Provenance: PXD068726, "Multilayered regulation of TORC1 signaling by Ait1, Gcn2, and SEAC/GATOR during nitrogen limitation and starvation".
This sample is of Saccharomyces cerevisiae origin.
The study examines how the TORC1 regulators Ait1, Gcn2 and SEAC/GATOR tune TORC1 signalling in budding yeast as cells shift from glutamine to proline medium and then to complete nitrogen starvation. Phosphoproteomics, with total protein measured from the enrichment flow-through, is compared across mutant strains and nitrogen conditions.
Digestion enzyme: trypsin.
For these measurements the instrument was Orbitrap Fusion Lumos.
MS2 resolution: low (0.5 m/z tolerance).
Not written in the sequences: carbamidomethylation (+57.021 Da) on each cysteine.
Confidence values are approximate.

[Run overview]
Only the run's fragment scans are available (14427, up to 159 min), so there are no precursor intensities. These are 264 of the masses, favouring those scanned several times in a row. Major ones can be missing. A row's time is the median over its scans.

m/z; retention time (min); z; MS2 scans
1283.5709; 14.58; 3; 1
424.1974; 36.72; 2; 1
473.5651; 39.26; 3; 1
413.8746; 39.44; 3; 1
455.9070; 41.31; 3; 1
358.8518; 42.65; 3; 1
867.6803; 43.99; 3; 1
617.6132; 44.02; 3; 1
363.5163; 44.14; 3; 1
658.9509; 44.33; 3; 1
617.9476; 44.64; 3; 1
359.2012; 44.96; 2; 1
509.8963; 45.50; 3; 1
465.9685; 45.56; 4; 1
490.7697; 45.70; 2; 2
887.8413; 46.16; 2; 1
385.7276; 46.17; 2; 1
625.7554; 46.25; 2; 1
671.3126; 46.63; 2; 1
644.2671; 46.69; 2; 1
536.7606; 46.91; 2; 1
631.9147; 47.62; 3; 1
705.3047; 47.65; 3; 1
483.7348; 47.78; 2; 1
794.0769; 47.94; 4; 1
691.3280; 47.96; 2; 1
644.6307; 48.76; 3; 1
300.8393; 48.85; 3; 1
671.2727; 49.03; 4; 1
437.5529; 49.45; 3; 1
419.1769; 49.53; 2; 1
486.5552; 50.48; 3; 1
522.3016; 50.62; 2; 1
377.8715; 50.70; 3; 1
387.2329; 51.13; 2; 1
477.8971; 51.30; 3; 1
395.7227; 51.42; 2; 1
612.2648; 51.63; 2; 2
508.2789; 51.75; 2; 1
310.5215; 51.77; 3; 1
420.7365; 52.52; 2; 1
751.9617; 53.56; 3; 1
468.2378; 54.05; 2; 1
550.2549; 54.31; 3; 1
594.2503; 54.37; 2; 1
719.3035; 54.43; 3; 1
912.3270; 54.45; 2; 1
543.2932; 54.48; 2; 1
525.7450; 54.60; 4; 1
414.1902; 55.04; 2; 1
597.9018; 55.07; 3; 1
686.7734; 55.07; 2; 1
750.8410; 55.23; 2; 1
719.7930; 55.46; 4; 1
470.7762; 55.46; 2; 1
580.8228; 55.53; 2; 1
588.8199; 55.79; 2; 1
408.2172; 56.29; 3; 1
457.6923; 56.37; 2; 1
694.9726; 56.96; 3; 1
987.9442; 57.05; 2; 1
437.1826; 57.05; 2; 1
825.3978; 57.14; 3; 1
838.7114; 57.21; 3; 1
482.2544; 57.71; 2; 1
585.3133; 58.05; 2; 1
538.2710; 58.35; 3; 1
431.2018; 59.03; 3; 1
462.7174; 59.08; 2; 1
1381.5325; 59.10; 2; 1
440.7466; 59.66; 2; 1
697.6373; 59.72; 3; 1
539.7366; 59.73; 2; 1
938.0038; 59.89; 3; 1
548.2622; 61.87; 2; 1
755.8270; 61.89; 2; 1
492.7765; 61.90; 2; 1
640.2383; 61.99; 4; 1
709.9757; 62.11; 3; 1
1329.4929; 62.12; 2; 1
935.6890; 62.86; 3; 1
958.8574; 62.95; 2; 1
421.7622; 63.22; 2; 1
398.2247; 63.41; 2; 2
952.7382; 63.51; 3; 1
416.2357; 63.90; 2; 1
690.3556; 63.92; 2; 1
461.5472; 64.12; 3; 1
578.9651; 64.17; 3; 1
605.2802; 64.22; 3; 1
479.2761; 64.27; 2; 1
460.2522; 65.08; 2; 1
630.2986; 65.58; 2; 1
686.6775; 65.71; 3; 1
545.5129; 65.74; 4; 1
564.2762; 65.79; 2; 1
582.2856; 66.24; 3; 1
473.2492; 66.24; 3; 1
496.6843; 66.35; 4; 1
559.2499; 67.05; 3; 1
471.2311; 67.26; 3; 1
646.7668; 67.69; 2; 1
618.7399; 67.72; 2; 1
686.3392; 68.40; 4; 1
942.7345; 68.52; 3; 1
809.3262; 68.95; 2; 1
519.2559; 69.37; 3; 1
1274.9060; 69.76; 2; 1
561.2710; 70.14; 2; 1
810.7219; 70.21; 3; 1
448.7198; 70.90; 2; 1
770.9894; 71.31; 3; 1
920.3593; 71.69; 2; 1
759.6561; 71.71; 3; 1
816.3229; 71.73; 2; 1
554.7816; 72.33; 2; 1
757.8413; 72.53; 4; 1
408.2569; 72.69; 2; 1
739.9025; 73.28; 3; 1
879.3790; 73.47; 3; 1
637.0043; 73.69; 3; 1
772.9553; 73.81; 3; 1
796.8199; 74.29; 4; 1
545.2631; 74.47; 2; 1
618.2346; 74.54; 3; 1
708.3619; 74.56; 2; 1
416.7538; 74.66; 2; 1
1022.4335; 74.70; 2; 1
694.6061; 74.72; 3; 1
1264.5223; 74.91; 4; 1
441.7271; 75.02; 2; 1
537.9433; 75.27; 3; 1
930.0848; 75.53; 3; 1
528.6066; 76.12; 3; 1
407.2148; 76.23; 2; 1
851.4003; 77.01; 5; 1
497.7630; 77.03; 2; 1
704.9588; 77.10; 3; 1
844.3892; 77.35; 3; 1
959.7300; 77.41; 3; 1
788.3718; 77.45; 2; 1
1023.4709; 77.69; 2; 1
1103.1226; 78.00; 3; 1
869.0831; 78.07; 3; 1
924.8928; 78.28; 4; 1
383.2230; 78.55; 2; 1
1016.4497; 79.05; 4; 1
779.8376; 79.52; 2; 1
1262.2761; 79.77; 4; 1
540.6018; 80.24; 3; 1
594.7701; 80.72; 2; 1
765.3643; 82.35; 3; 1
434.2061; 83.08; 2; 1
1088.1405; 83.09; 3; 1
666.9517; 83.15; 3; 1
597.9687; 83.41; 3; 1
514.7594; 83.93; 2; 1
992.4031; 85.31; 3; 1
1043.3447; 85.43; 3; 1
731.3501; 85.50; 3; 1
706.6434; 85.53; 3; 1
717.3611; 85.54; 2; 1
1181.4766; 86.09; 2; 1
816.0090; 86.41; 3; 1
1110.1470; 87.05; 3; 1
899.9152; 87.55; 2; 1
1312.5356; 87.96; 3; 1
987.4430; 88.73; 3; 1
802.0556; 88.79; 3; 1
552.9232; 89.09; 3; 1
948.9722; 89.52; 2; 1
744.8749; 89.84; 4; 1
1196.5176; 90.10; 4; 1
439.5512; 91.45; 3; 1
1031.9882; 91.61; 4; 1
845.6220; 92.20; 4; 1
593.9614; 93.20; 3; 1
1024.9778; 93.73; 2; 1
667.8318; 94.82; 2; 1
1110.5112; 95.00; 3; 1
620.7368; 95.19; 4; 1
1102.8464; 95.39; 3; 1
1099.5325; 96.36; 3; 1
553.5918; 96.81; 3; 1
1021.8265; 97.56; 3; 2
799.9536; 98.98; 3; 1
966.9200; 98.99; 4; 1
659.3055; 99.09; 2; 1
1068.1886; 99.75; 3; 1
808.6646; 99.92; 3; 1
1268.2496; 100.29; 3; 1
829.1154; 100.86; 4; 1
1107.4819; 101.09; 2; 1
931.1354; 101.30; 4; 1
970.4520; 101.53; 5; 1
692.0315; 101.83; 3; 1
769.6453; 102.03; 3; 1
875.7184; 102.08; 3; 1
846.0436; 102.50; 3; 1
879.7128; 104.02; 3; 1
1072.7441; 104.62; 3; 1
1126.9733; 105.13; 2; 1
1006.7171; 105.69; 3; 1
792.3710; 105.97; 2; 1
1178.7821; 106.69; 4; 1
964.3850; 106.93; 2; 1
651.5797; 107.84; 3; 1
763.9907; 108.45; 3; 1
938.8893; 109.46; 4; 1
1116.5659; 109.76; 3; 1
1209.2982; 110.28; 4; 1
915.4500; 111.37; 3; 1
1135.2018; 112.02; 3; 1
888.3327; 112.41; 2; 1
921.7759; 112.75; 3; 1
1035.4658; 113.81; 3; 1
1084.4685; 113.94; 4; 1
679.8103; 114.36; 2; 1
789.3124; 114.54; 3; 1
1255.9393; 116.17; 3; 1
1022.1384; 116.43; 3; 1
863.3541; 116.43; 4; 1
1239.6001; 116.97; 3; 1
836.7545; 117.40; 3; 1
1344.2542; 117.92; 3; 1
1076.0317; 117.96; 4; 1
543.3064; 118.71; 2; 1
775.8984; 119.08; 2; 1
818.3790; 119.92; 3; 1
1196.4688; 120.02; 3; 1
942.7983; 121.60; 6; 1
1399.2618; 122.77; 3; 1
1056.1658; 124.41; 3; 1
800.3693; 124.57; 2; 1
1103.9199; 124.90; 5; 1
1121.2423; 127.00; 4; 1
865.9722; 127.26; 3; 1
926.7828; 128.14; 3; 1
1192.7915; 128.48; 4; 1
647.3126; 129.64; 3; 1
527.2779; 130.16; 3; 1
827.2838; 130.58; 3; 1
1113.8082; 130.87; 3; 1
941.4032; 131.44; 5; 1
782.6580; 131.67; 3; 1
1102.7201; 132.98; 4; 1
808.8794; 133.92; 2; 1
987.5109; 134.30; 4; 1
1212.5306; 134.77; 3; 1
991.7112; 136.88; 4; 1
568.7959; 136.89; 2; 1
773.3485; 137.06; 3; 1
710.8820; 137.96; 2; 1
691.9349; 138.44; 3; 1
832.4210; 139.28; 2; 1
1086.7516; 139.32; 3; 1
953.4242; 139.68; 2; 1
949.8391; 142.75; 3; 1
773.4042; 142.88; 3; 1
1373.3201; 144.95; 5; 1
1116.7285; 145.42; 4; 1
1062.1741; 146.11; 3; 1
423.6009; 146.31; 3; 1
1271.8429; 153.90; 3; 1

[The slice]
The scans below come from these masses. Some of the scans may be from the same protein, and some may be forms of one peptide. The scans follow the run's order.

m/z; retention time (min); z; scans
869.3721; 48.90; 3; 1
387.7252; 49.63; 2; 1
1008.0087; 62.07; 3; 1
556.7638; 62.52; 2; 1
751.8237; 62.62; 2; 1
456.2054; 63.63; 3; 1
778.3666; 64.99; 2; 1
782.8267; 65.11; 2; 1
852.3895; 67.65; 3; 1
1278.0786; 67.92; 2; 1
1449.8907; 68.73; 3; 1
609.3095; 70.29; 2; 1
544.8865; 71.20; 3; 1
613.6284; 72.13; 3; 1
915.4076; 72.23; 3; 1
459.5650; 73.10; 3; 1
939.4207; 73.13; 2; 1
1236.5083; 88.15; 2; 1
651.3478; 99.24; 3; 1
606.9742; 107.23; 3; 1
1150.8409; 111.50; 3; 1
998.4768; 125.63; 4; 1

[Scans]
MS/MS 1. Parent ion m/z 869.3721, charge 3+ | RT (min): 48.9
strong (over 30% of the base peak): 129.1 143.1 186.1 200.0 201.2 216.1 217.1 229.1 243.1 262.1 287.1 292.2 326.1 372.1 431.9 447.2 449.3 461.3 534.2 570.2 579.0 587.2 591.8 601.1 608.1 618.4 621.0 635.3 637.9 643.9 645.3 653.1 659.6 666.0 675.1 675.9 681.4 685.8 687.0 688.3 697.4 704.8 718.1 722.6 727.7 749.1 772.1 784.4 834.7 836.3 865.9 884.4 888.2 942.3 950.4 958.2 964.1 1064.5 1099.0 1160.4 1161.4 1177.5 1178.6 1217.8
Fragment ions:
y2 +SR 262.1
y4 +NA 447.2
y5 +S 534.2
y6 +T 635.3
y8 +NS 836.3
y9 +N 950.4
y10 +N 1064.5
y11 +N 1178.6
y22²⁺ 1160.4
b2 +SQ 216.1
b3 +A 287.1
b15²⁺ 772.1
Likeliest peptide: SQAYGATM[Oxidation]SNESNANNNNSTSNASR (prob. 99%)
From: Manganese resistance protein MNR2 (MNR2, P35724)

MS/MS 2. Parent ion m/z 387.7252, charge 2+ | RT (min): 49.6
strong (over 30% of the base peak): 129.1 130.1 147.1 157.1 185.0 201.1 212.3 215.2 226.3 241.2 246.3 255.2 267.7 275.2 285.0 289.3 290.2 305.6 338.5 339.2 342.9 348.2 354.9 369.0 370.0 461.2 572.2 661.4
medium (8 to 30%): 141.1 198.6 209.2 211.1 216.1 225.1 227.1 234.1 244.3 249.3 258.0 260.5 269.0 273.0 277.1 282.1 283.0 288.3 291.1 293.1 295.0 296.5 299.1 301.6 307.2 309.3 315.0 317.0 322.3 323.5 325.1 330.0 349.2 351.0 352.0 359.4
Fragment ions:
y1 +K 147.1
y2 +S 234.1
y4 +GG 348.2
y5 +I 461.2
y7 +AE 661.4
b2 +LA 185.0
y1-H2O 129.1
a2 157.1
Likeliest peptide: LAEIGGSK (prob. 85%); alternatively LAENLSK (prob. 10%)
From: Orotate phosphoribosyltransferase 1 (URA5, P13298)

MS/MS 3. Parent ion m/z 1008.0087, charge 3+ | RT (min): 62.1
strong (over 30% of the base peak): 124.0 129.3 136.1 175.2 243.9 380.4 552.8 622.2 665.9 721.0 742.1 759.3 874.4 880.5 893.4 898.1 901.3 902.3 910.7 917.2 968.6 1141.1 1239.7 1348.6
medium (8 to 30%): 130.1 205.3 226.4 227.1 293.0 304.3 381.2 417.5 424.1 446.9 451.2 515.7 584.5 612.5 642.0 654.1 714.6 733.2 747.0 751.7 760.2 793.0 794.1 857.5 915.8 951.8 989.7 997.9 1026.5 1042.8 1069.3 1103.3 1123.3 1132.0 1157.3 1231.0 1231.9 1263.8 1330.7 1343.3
Fragment ions:
y1 +R 175.2
y2 +E 304.3
y3 +F 451.2
y3²⁺ 226.4
y5 +GN 622.2
y6 +H 759.3
y7 +D 874.4
y11 1348.6
b2 +GM[Oxidation] 205.3
y21-H3PO4²⁺ 1239.7
b9-H2O 1069.3
b15-H2O²⁺ 893.4
b19-H2O²⁺ 1123.3
y7-NH3 or b7 857.5
b15²⁺ or y22³⁺ 902.3
y15²⁺ or b16-H3PO4²⁺ 910.7
y16²⁺ or b17-H3PO4²⁺ 968.6
y6 iso1 760.2
Likeliest peptide: GM[Oxidation]NQS[Phospho]ENDDDENNDEDDDDHGNFER (prob. 99%)
From: Transcription factor RLM1 (RLM1, Q12224)

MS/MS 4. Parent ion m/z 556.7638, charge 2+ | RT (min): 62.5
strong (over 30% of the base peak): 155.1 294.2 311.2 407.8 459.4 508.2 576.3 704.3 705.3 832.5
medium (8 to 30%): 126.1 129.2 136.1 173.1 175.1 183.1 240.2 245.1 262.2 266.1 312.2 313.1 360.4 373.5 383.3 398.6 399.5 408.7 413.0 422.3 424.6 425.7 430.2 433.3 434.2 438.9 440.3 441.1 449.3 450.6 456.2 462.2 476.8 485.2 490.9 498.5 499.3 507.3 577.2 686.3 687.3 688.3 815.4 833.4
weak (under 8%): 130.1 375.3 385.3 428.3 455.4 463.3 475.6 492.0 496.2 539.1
Fragment ions:
y1 +R 175.1
y2 +S 262.2
y3 +L 375.3
y4 +S 462.2
y5 +N 576.3
y6 +Q 704.3
y7 +Q 832.5
y2-NH3 245.1
y6-H2O 686.3
y6-NH3 687.3
y7-NH3 815.4
b2-H3PO4 183.1
b3-H3PO4 311.2
precursor-H3PO4²⁺ 508.2
y4 iso1 463.3
y5 iso1 577.2
y6-NH3 iso1 688.3
y6 iso1 705.3
Likeliest peptide: S[Phospho]LQQNSLSR (prob. 99%)
From: Nitrogen regulatory protein GLN3 (GLN3, P18494)

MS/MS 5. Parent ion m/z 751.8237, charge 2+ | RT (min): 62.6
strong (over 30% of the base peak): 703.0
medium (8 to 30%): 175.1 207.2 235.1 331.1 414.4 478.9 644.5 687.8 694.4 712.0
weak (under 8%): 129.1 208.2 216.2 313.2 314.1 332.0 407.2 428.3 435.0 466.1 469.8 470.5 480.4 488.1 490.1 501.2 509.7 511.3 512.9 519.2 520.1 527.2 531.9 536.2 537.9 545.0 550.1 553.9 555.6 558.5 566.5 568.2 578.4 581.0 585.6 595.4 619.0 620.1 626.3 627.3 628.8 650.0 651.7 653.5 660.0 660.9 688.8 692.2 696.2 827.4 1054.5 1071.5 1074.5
Fragment ions:
y1 +R 175.1
y2 +R 331.1
y5 +PTD 644.5
y8 +ENS[Phospho] 1054.5
b2 +SF 235.1
b5 +VDE 578.4
b6 +N 692.2
y2-H2O 313.2
y3-H2O 428.3
y7-H3PO4 827.4
y7-H3PO4²⁺ 414.4
y8-H3PO4²⁺ 478.9
y9-H3PO4 1071.5
b10-H3PO4 1074.5
a2 207.2
precursor-H3PO4²⁺ 703.0
Likeliest peptide: SFVDENS[Phospho]PTDRR (prob. 95%)
From: Manganese resistance protein MNR2 (MNR2, P35724)

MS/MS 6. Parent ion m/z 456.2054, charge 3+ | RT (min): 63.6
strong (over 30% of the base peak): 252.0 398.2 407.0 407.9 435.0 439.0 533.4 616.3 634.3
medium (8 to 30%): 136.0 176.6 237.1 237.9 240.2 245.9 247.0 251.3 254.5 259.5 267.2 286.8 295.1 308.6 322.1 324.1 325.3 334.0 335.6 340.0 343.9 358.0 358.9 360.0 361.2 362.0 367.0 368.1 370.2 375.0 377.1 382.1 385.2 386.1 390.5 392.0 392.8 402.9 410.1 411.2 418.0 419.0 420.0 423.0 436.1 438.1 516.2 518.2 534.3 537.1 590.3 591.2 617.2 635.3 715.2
Fragment ions:
y2 +FR 322.1
y4 +PN 533.4
y5 +T 634.3
b2 +HN 252.0
y4 iso1 534.3
y5 iso1 635.3
Likeliest peptide: HNSNT[Phospho]VTPNFR (prob. 65%); alternatively HNS[Phospho]NTVTPNFR (prob. 20%); alternatively HNSNTVT[Phospho]PNFR (prob. 10%)
From: Nitrogen regulatory protein GLN3 (GLN3, P18494)

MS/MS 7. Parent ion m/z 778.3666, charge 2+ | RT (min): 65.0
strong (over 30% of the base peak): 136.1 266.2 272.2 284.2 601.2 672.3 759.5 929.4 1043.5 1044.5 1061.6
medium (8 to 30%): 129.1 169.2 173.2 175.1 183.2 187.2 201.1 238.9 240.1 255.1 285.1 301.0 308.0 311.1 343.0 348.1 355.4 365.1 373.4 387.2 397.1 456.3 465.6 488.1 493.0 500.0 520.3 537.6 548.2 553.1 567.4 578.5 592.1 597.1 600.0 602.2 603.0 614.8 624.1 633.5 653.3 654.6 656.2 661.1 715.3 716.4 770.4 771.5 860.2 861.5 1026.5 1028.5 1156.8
Fragment ions:
y1 +R 175.1
y2 +P 272.2
y3 +T 373.4
y5 +NN 601.2
y6 +A 672.3
y7 +S 759.5
y8 +T 860.2
b2 +VT 201.1
y2-NH3 255.1
y9-H3PO4 929.4
y10-H3PO4 1043.5
b2-H2O 183.2
b3-H2O 284.2
b4-H2O 397.1
a2 173.2
a4 387.2
y5 iso1 602.2
y10-H3PO4 iso1 1044.5
Likeliest peptide: VTTINS[Phospho]TSANNTPR (prob. 75%); alternatively VTTINST[Phospho]SANNTPR (prob. 10%); alternatively VTT[Phospho]INSTSANNTPR (prob. 5%)
From: Homeostatic regulator of DAG (CRM2, Q12275)

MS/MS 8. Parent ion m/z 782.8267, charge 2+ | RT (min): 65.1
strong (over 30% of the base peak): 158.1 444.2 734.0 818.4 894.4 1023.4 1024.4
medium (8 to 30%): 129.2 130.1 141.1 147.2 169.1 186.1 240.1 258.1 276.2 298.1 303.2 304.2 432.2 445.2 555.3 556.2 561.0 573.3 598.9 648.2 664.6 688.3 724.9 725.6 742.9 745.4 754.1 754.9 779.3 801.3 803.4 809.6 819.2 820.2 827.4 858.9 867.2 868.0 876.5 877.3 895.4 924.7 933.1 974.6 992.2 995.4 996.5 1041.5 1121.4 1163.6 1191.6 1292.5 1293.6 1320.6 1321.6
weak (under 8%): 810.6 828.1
Fragment ions:
y1 +K 147.2
y4 +PAE 444.2
y5 +E 573.3
y6 +D 688.3
y7 +D 803.4
b3 +RFQ 432.2
b7 992.2
b8 +E 1121.4
y2-H2O 258.1
y5-H2O 555.3
y10-H3PO4 1163.6
b5-NH3 745.4
b6-H3PO4 779.3
b7-H3PO4 894.4
b8-H3PO4 1023.4
b9-H3PO4²⁺ 561.0
b10-H3PO4 1191.6
b11-H3PO4 1320.6
a1 or y1-H2O 129.2
y2 or a2 276.2
precursor-H3PO4²⁺ 734.0
y4 iso1 445.2
b7-H3PO4 iso1 895.4
b8-H3PO4 iso1 1024.4
b11-H3PO4 iso1 1321.6
Likeliest peptide: RFQYS[Phospho]DDEPAEK (prob. 99%)
From: Nucleoporin POM152 (POM152, P39685)

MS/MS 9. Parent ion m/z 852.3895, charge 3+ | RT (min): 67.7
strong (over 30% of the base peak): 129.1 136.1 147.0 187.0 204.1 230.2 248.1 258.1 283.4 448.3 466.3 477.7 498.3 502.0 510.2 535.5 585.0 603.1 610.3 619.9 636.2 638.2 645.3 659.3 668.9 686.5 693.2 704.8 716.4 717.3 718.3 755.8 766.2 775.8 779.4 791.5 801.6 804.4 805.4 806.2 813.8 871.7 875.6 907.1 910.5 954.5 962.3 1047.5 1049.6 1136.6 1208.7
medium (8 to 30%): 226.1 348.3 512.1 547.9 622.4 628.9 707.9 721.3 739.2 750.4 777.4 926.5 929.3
Fragment ions:
y1 +K 147.0
y2 +T 248.1
y4 +TV 448.3
y7 +PAT 717.3
y8 +S 804.4
y9 +A 875.6
y10 +S 962.3
y11 +S 1049.6
y12 +S 1136.6
b8 910.5
y1-H2O 129.1
b11-H2O²⁺ 622.4
b14-H3PO4²⁺ 704.8
y7 iso1 718.3
y8 iso1 805.4
Likeliest peptide: DGKKS[Phospho]NLSS[Phospho]PSSASSSASPATTVTK (prob. 45%); alternatively DGKKS[Phospho]NLSSPS[Phospho]SASSSASPATTVTK (prob. 15%); alternatively DGKKS[Phospho]NLSSPSS[Phospho]ASSSASPATTVTK (prob. 10%); alternatively DGKKSNLS[Phospho]S[Phospho]PSSASSSASPATTVTK (prob. 5%)
From: Post-transcriptional regulator MKT1 (MKT1, P40850), if the peptide is right

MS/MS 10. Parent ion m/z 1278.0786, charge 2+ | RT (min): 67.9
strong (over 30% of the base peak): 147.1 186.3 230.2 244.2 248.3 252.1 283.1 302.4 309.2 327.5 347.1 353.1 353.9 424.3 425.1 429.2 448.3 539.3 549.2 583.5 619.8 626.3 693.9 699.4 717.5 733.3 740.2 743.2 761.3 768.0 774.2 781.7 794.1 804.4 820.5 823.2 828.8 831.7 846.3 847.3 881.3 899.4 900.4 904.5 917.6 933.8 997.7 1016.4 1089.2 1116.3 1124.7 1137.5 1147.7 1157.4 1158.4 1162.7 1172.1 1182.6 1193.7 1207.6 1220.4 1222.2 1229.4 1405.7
Fragment ions:
y1 +K 147.1
y2 +T 248.3
y3 +V 347.1
y4 +T 448.3
y5 +T 549.2
y7 +PA 717.5
b4 429.2
b9 917.6
b3-H2O 283.1
b9-H2O 899.4
precursor-H3PO4²⁺ 1229.4
Likeliest peptide: DGKKSNLSSPSSASSS[Phospho]AS[Phospho]PATTVTK (prob. 10%); alternatively DGKKSNLSSPSSASS[Phospho]SAS[Phospho]PATTVTK (prob. 5%); alternatively DGKKSNLSSPSSAS[Phospho]SSAS[Phospho]PATTVTK (prob. 5%); alternatively DGKKSNLSSPSSAS[Phospho]S[Phospho]SASPATTVTK (prob. 5%)
From: Post-transcriptional regulator MKT1 (MKT1, P40850), if the peptide is right

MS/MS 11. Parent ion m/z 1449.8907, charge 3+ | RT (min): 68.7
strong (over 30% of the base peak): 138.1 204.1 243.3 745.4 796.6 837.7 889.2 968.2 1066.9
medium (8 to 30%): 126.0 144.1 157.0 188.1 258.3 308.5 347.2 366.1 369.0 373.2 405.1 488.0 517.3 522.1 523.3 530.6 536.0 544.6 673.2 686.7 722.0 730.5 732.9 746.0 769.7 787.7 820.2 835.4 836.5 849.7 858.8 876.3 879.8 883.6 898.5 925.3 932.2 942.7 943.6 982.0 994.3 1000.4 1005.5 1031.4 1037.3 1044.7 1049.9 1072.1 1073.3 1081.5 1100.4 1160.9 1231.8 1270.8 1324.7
Fragment ions:
b7²⁺ 366.1
b16²⁺ 889.2
y2-H2O 243.3
y8-NH3 994.3
y12-H3PO4²⁺ 730.5
Likeliest peptide: SNVKGMNQSENDDDENNDEDDDDHGNFERNSNMHS[Phospho]NK via the M+1 peak (prob. 10%); alternatively S[Phospho]NVKGMNQSENDDDENNDEDDDDHGNFERNSNMHSNK via the M+1 peak (prob. 10%); alternatively SNVKGMNQSENDDDENNDEDDDDHGNFERNS[Phospho]NMHSNK via the M+1 peak (prob. 5%)
From: Transcription factor RLM1 (RLM1, Q12224), if the peptide is right

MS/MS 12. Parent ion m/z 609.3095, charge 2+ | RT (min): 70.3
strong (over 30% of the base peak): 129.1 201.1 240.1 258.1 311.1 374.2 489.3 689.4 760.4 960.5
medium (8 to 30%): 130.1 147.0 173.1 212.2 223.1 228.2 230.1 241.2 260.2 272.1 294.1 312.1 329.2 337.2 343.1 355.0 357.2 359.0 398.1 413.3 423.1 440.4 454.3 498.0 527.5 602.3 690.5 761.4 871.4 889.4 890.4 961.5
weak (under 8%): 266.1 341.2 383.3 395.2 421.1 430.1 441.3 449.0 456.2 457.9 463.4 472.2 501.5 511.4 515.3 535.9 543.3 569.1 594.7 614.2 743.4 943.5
Fragment ions:
y1 +K 147.0
y2 +L 260.2
y3 +N 374.2
y4 +D 489.3
y5 +I 602.3
y6 +S 689.4
y7 +A 760.4
y8 +E 889.4
y9 +A 960.5
b2 +EQ 258.1
b3 +A 329.2
y1-H2O 129.1
y3-NH3 357.2
y4-NH3 472.2
y7-NH3 743.4
y8-H2O 871.4
y9-NH3 943.5
y10-H2O²⁺ 535.9
b2-H2O 240.1
b3-H2O 311.1
a2 230.1
a4 430.1
y6 iso1 690.5
y7 iso1 761.4
y8 iso1 890.4
y9 iso1 961.5
Likeliest peptide: EQAEASIDNLK (prob. 99%)
From: Protein ZEO1 (ZEO1, Q08245)

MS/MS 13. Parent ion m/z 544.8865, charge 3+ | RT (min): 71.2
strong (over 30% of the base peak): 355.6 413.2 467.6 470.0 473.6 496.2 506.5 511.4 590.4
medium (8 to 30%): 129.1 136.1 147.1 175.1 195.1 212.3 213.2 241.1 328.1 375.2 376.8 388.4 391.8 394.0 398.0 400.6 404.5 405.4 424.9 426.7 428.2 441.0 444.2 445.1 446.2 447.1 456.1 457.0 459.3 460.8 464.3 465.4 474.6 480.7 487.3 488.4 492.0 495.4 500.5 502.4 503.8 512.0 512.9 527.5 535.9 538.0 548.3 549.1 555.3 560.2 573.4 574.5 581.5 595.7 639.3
Fragment ions:
y1 +R 175.1
y3 +IS 375.2
b6²⁺ 355.6
b7²⁺ +D 413.2
y4-H3PO4 444.2
y5-H3PO4 573.4
Likeliest peptide: QESAT[Phospho]LDHES[Phospho]ISR (prob. 85%); alternatively QESAT[Phospho]LDHESIS[Phospho]R (prob. 10%); alternatively QES[Phospho]ATLDHES[Phospho]ISR (prob. 5%)
From: Manganese resistance protein MNR2 (MNR2, P35724)

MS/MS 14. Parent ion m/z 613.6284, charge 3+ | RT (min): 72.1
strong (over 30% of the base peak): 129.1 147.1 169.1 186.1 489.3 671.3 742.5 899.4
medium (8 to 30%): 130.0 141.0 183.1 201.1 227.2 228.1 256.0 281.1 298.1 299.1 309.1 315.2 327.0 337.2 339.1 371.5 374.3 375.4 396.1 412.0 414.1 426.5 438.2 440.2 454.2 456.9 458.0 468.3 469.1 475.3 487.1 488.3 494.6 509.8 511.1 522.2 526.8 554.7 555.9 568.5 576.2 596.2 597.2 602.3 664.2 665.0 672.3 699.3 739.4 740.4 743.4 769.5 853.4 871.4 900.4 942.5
Against scan 12, this peptide measures about 621.26 Da heavier. Recurring here: scan 12's y1, y3, y4 and y5.
Fragment ions:
y1 +K 147.1
y3 +NL 374.3
y4 +D 489.3
y5 +I 602.3
y6 +S[Phospho] 769.5
b2 +GQ 186.1
b3 +E 315.2
b6 +VKE 671.3
y1-H2O 129.1
y7-H3PO4 742.5
y8-H3PO4 871.4
y9-H3PO4 942.5
b2-NH3 169.1
b3-NH3 298.1
y7-H3PO4 iso1 743.4
Likeliest peptide: GQEVKEQAEAS[Phospho]IDNLK (prob. 99%)
From: Protein ZEO1 (ZEO1, Q08245)

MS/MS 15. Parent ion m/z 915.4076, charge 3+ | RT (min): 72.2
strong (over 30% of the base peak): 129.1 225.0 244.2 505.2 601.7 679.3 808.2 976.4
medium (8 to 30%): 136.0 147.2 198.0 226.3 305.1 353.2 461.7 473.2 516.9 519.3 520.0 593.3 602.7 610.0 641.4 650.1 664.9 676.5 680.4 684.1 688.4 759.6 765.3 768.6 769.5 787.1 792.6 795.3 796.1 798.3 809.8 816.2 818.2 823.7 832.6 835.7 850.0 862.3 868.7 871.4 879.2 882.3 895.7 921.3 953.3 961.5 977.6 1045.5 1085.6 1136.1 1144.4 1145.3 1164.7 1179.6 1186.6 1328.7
Fragment ions:
y1 +K 147.2
y2 +P 244.2
y5 +SSS 505.2
y7 +SS 679.3
y10 +PSI 976.4
y23³⁺ 798.3
b2 +HS 225.0
b3 +Q 353.2
y1-H2O 129.1
y11-H3PO4 1045.5
y14-H3PO4²⁺ 664.9
y19-H3PO4²⁺ 961.5
y24-H3PO4³⁺ 808.2
b5-H2O 519.3
y10 iso1 977.6
Likeliest peptide: HSQLASTSHTTS[Phospho]PSVS[Phospho]PSISSSSSPK (prob. 35%); alternatively HSQLASTSHT[Phospho]TSPSVS[Phospho]PSISSSSSPK (prob. 15%); alternatively HSQLASTS[Phospho]HTTSPSVS[Phospho]PSISSSSSPK (prob. 10%); alternatively HSQLAS[Phospho]TSHTTSPSVS[Phospho]PSISSSSSPK (prob. 10%)
From: Uncharacterized protein YBR225W (YBR225W, P38321), if the peptide is right

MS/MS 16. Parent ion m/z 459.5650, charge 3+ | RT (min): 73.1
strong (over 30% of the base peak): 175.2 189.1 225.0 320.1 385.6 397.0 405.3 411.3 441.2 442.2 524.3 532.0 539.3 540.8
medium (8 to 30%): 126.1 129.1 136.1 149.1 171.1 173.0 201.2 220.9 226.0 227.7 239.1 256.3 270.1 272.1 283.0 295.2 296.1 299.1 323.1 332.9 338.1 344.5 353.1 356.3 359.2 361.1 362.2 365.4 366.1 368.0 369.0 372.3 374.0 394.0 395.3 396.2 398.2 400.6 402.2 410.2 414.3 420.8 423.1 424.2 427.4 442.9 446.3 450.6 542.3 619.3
Fragment ions:
y1 +R 175.2
y2 +P 272.1
y3 +L 385.6
y5 +PG 539.3
y10²⁺ 540.8
Likeliest peptide: S[Phospho]ENGRLTPGLPR (prob. 90%); alternatively SENGRLT[Phospho]PGLPR (prob. 10%)
From: Serine/threonine-protein kinase DBF20 (DBF20, P32328)

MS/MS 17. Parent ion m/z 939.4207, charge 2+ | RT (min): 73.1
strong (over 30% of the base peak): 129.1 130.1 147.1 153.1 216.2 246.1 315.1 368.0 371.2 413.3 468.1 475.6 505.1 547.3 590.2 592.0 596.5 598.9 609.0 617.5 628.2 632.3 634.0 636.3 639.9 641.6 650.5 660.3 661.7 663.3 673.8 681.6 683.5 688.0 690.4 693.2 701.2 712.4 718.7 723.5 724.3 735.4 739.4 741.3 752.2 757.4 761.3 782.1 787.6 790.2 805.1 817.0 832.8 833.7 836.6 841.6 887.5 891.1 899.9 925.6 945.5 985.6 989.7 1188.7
Fragment ions:
y1 +K 147.1
y2 +V 246.1
b2 +KS 216.2
b3 +V 315.1
y9-H3PO4 945.5
Likeliest peptide: KSVNYNELSDDDT[Phospho]AVK (prob. 40%); alternatively KSVNYNELS[Phospho]DDDTAVK (prob. 25%)
From: DNA repair protein RAD16 (RAD16, P31244), if the peptide is right

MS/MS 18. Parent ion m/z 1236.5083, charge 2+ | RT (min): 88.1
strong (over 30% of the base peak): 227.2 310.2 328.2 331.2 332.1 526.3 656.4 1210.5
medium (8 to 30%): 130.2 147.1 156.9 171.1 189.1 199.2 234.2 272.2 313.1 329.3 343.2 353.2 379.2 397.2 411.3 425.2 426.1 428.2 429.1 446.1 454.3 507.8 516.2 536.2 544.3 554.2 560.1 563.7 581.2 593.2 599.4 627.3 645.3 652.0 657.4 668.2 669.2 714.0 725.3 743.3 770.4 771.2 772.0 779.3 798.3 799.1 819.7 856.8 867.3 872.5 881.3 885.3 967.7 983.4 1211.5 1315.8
Fragment ions:
y1 +K 147.1
y2 +S 234.2
y3 +P 331.2
y4 +D 446.1
y6 +PI 656.4
y7 +S 743.3
y8 +E 872.5
b2 +TS 189.1
b5 +TPE 516.2
y3-H2O 313.1
y4-H2O 428.2
b2-H2O 171.1
b3-H2O 272.2
y6 iso1 657.4
Likeliest peptide: TSTPETSEPES[Phospho]EEDESPIDPSK via the M+1 peak (prob. 55%); alternatively TST[Phospho]PETSEPESEEDESPIDPSK via the M+1 peak (prob. 10%); alternatively TSTPETS[Phospho]EPESEEDESPIDPSK via the M+1 peak (prob. 10%); alternatively TSTPETSEPESEEDES[Phospho]PIDPSK via the M+1 peak (prob. 10%)
From: Uncharacterized protein YGR130C (YGR130C, P53278)

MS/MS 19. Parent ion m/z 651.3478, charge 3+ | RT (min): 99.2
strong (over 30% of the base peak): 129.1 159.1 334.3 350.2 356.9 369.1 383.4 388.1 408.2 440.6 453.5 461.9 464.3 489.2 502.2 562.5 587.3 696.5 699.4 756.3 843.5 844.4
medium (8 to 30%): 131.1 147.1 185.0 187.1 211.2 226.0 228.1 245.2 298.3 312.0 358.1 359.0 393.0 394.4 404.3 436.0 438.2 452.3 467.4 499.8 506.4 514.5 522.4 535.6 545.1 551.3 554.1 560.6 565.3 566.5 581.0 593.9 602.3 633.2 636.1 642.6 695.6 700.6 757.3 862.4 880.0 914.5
Fragment ions:
y1 +K 147.1
y3 +LQ 388.1
y4 +T 489.2
y4²⁺ 245.2
y5 +L 602.3
y6 +P 699.4
y6²⁺ 350.2
y7 +G 756.3
y8 +S 843.5
y9 +A 914.5
b8²⁺ 440.6
y1-H2O 129.1
b5-H2O 565.3
b8-H2O 862.4
b11-H3PO4²⁺ 506.4
y6 iso1 700.6
y8 iso1 844.4
Likeliest peptide: SSKIS[Phospho]PLSASASGPLTLQK (prob. 50%); alternatively S[Phospho]SKISPLSASASGPLTLQK (prob. 25%); alternatively SS[Phospho]KISPLSASASGPLTLQK (prob. 20%)
From: Transcription factor RLM1 (RLM1, Q12224)

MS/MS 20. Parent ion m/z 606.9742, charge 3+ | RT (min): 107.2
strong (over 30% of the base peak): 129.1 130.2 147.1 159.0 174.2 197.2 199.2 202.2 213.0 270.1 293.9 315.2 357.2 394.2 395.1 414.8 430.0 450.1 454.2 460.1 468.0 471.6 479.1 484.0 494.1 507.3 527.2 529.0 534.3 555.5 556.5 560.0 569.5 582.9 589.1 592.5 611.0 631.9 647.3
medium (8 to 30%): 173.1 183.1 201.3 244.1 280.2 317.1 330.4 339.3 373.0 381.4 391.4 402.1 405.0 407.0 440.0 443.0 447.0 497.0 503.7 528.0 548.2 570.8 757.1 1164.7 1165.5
Fragment ions:
y1 +K 147.1
y4 +ANF 479.1
y5 +L 592.5
y10 1165.5
y11²⁺ +P 631.9
b2 +NS 202.2
b3 +L 315.2
b5 +IK 556.5
y1-H2O 129.1
y11-H3PO4 1164.7
a2 174.2
Likeliest peptide: NSLIKPMSS[Phospho]TSLANFK via the M+1 peak (prob. 25%); alternatively NSLIKPMS[Phospho]STSLANFK via the M+1 peak (prob. 20%); alternatively NSLIKPMSSTS[Phospho]LANFK via the M+1 peak (prob. 20%); alternatively NSLIKPMSST[Phospho]SLANFK via the M+1 peak (prob. 20%)
From: Nitrogen regulatory protein GLN3 (GLN3, P18494)

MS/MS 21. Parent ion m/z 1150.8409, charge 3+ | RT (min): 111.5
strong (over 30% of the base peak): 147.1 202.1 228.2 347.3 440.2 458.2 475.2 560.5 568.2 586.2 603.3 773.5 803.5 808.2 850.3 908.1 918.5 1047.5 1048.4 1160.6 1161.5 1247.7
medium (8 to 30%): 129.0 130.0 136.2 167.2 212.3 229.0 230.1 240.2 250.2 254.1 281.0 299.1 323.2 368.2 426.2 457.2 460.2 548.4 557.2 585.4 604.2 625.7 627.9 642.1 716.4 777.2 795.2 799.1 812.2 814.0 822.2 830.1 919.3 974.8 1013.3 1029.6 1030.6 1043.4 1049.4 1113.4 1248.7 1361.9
Fragment ions:
y1 +K 147.1
y3 +TV 347.3
y4 +Q 475.2
y5 +Q 603.3
y6 +I 716.4
y7 +S 803.5
y8 +D 918.5
y9 +E 1047.5
y10 +L 1160.6
y11 +S 1247.7
y14²⁺ +PSN 773.5
y1-H2O 129.0
y4-H2O 457.2
y5-H2O 585.4
y9-H2O 1029.6
y15-H3PO4²⁺ 808.2
y21-H3PO4²⁺ 1161.5
b10-NH3 1013.3
b2 or y2-H2O 228.2
imm. Y 136.2
y5 iso1 604.2
y8 iso1 919.3
y9 iso1 1048.4
y11 iso1 1248.7
Likeliest peptide: INNSGSNNNDNSNYTQS[Phospho]PSNSLEDSIQQTVK via the M+1 peak (prob. 60%); alternatively INNS[Phospho]GSNNNDNSNYTQSPSNSLEDSIQQTVK via the M+1 peak (prob. 10%); alternatively INNSGS[Phospho]NNNDNSNYTQSPSNSLEDSIQQTVK via the M+1 peak (prob. 10%); alternatively INNSGSNNNDNSNYT[Phospho]QSPSNSLEDSIQQTVK via the M+1 peak (prob. 10%)
From: Transcription factor RLM1 (RLM1, Q12224)

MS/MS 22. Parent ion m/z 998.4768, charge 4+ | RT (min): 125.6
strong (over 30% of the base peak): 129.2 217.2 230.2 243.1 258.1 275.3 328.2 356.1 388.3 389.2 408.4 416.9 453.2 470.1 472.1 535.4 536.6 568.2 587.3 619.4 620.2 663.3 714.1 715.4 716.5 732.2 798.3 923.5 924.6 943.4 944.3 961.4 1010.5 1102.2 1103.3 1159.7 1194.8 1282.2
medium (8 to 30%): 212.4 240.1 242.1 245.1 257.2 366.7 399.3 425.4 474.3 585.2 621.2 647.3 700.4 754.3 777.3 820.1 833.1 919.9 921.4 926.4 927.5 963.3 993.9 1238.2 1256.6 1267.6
Fragment ions:
y2 +QK 275.3
y3 +L 388.3
y4 +F 535.4
y5 +Q 663.3
y7 +PY 923.5
y8 +S 1010.5
y10 +QE 1267.6
y18²⁺ 1102.2
y21²⁺ +SAN 1238.2
b2 +QE 258.1
b5 +DDP 585.2
b6 +F 732.2
b6²⁺ 366.7
b8 +TQ 961.4
y1-H2O 129.2
y2-H2O 257.2
b2-H2O 240.1
b3-NH3 356.1
b5-NH3 568.2
b8-H2O 943.4
a2 230.2
y20²⁺ or b21²⁺ 1194.8
Likeliest peptide: QEDDPFTQLINQSSANTQNQQAHQQESPYQFLQK (prob. 90%)
From: Uncharacterized protein YGR130C (YGR130C, P53278)

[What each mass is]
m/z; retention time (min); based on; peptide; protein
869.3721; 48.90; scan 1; SQAYGATM[Oxidation]SNESNANNNNSTSNASR; MNR2
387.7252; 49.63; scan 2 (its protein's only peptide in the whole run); LAEIGGSK; URA5 (rests on one peptide)
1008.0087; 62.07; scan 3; GM[Oxidation]NQS[Phospho]ENDDDENNDEDDDDHGNFER; RLM1
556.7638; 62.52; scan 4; S[Phospho]LQQNSLSR; GLN3
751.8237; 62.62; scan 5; SFVDENS[Phospho]PTDRR; MNR2
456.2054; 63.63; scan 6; HNSNT[Phospho]VTPNFR (site uncertain); GLN3
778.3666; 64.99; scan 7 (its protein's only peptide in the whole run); VTTINS[Phospho]TSANNTPR (site uncertain); CRM2 (rests on one peptide)
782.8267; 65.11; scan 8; RFQYS[Phospho]DDEPAEK; POM152
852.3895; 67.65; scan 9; DGKKS[Phospho]NLSS[Phospho]PSSASSSASPATTVTK (only a guess); MKT1, if the peptide is right
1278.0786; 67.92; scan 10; DGKKSNLSSPSSASSS[Phospho]AS[Phospho]PATTVTK (only a guess); MKT1, if the peptide is right
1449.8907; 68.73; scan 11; SNVKGMNQSENDDDENNDEDDDDHGNFERNSNMHS[Phospho]NK via the M+1 peak (only a guess); RLM1, if the peptide is right
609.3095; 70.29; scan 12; EQAEASIDNLK; ZEO1
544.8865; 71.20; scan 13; QESAT[Phospho]LDHES[Phospho]ISR (site uncertain); MNR2
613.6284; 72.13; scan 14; GQEVKEQAEAS[Phospho]IDNLK; ZEO1
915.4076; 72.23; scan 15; HSQLASTSHTTS[Phospho]PSVS[Phospho]PSISSSSSPK (only a guess); YBR225W, if the peptide is right
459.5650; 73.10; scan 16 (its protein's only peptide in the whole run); S[Phospho]ENGRLTPGLPR (site uncertain); DBF20 (rests on one peptide)
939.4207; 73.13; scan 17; KSVNYNELSDDDT[Phospho]AVK (only a guess); RAD16, if the peptide is right
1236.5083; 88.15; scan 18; TSTPETSEPES[Phospho]EEDESPIDPSK via the M+1 peak (site uncertain); YGR130C
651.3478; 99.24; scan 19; SSKIS[Phospho]PLSASASGPLTLQK (site uncertain); RLM1
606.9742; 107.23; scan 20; NSLIKPMSS[Phospho]TSLANFK via the M+1 peak (site uncertain); GLN3
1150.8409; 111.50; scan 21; INNSGSNNNDNSNYTQS[Phospho]PSNSLEDSIQQTVK via the M+1 peak (site uncertain); RLM1
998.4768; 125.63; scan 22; QEDDPFTQLINQSSANTQNQQAHQQESPYQFLQK; YGR130C

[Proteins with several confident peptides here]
- Scans 1, 5 and 13: 3 peptides of Manganese resistance protein MNR2 (MNR2, P35724). These scans cover residues 169-180, 567-579 and 582-606 of its 969 residues.
- Scans 3, 19 and 21: 3 peptides of Transcription factor RLM1 (RLM1, Q12224). These scans cover residues 116-140, 283-313 and 370-388 of its 676 residues. Scan 11 may belong here too.
- Scans 4, 6 and 20: 3 peptides of Nitrogen regulatory protein GLN3 (GLN3, P18494). These scans cover residues 266-281, 395-403 and 467-477 of its 730 residues.
- Scans 12 and 14: 2 peptides of Protein ZEO1 (ZEO1, Q08245). These scans cover residues 30-45 of its 113 residues.
- Scans 18 and 22: 2 peptides of Uncharacterized protein YGR130C (YGR130C, P53278). These scans cover residues 8-41 and 337-358 of its 816 residues.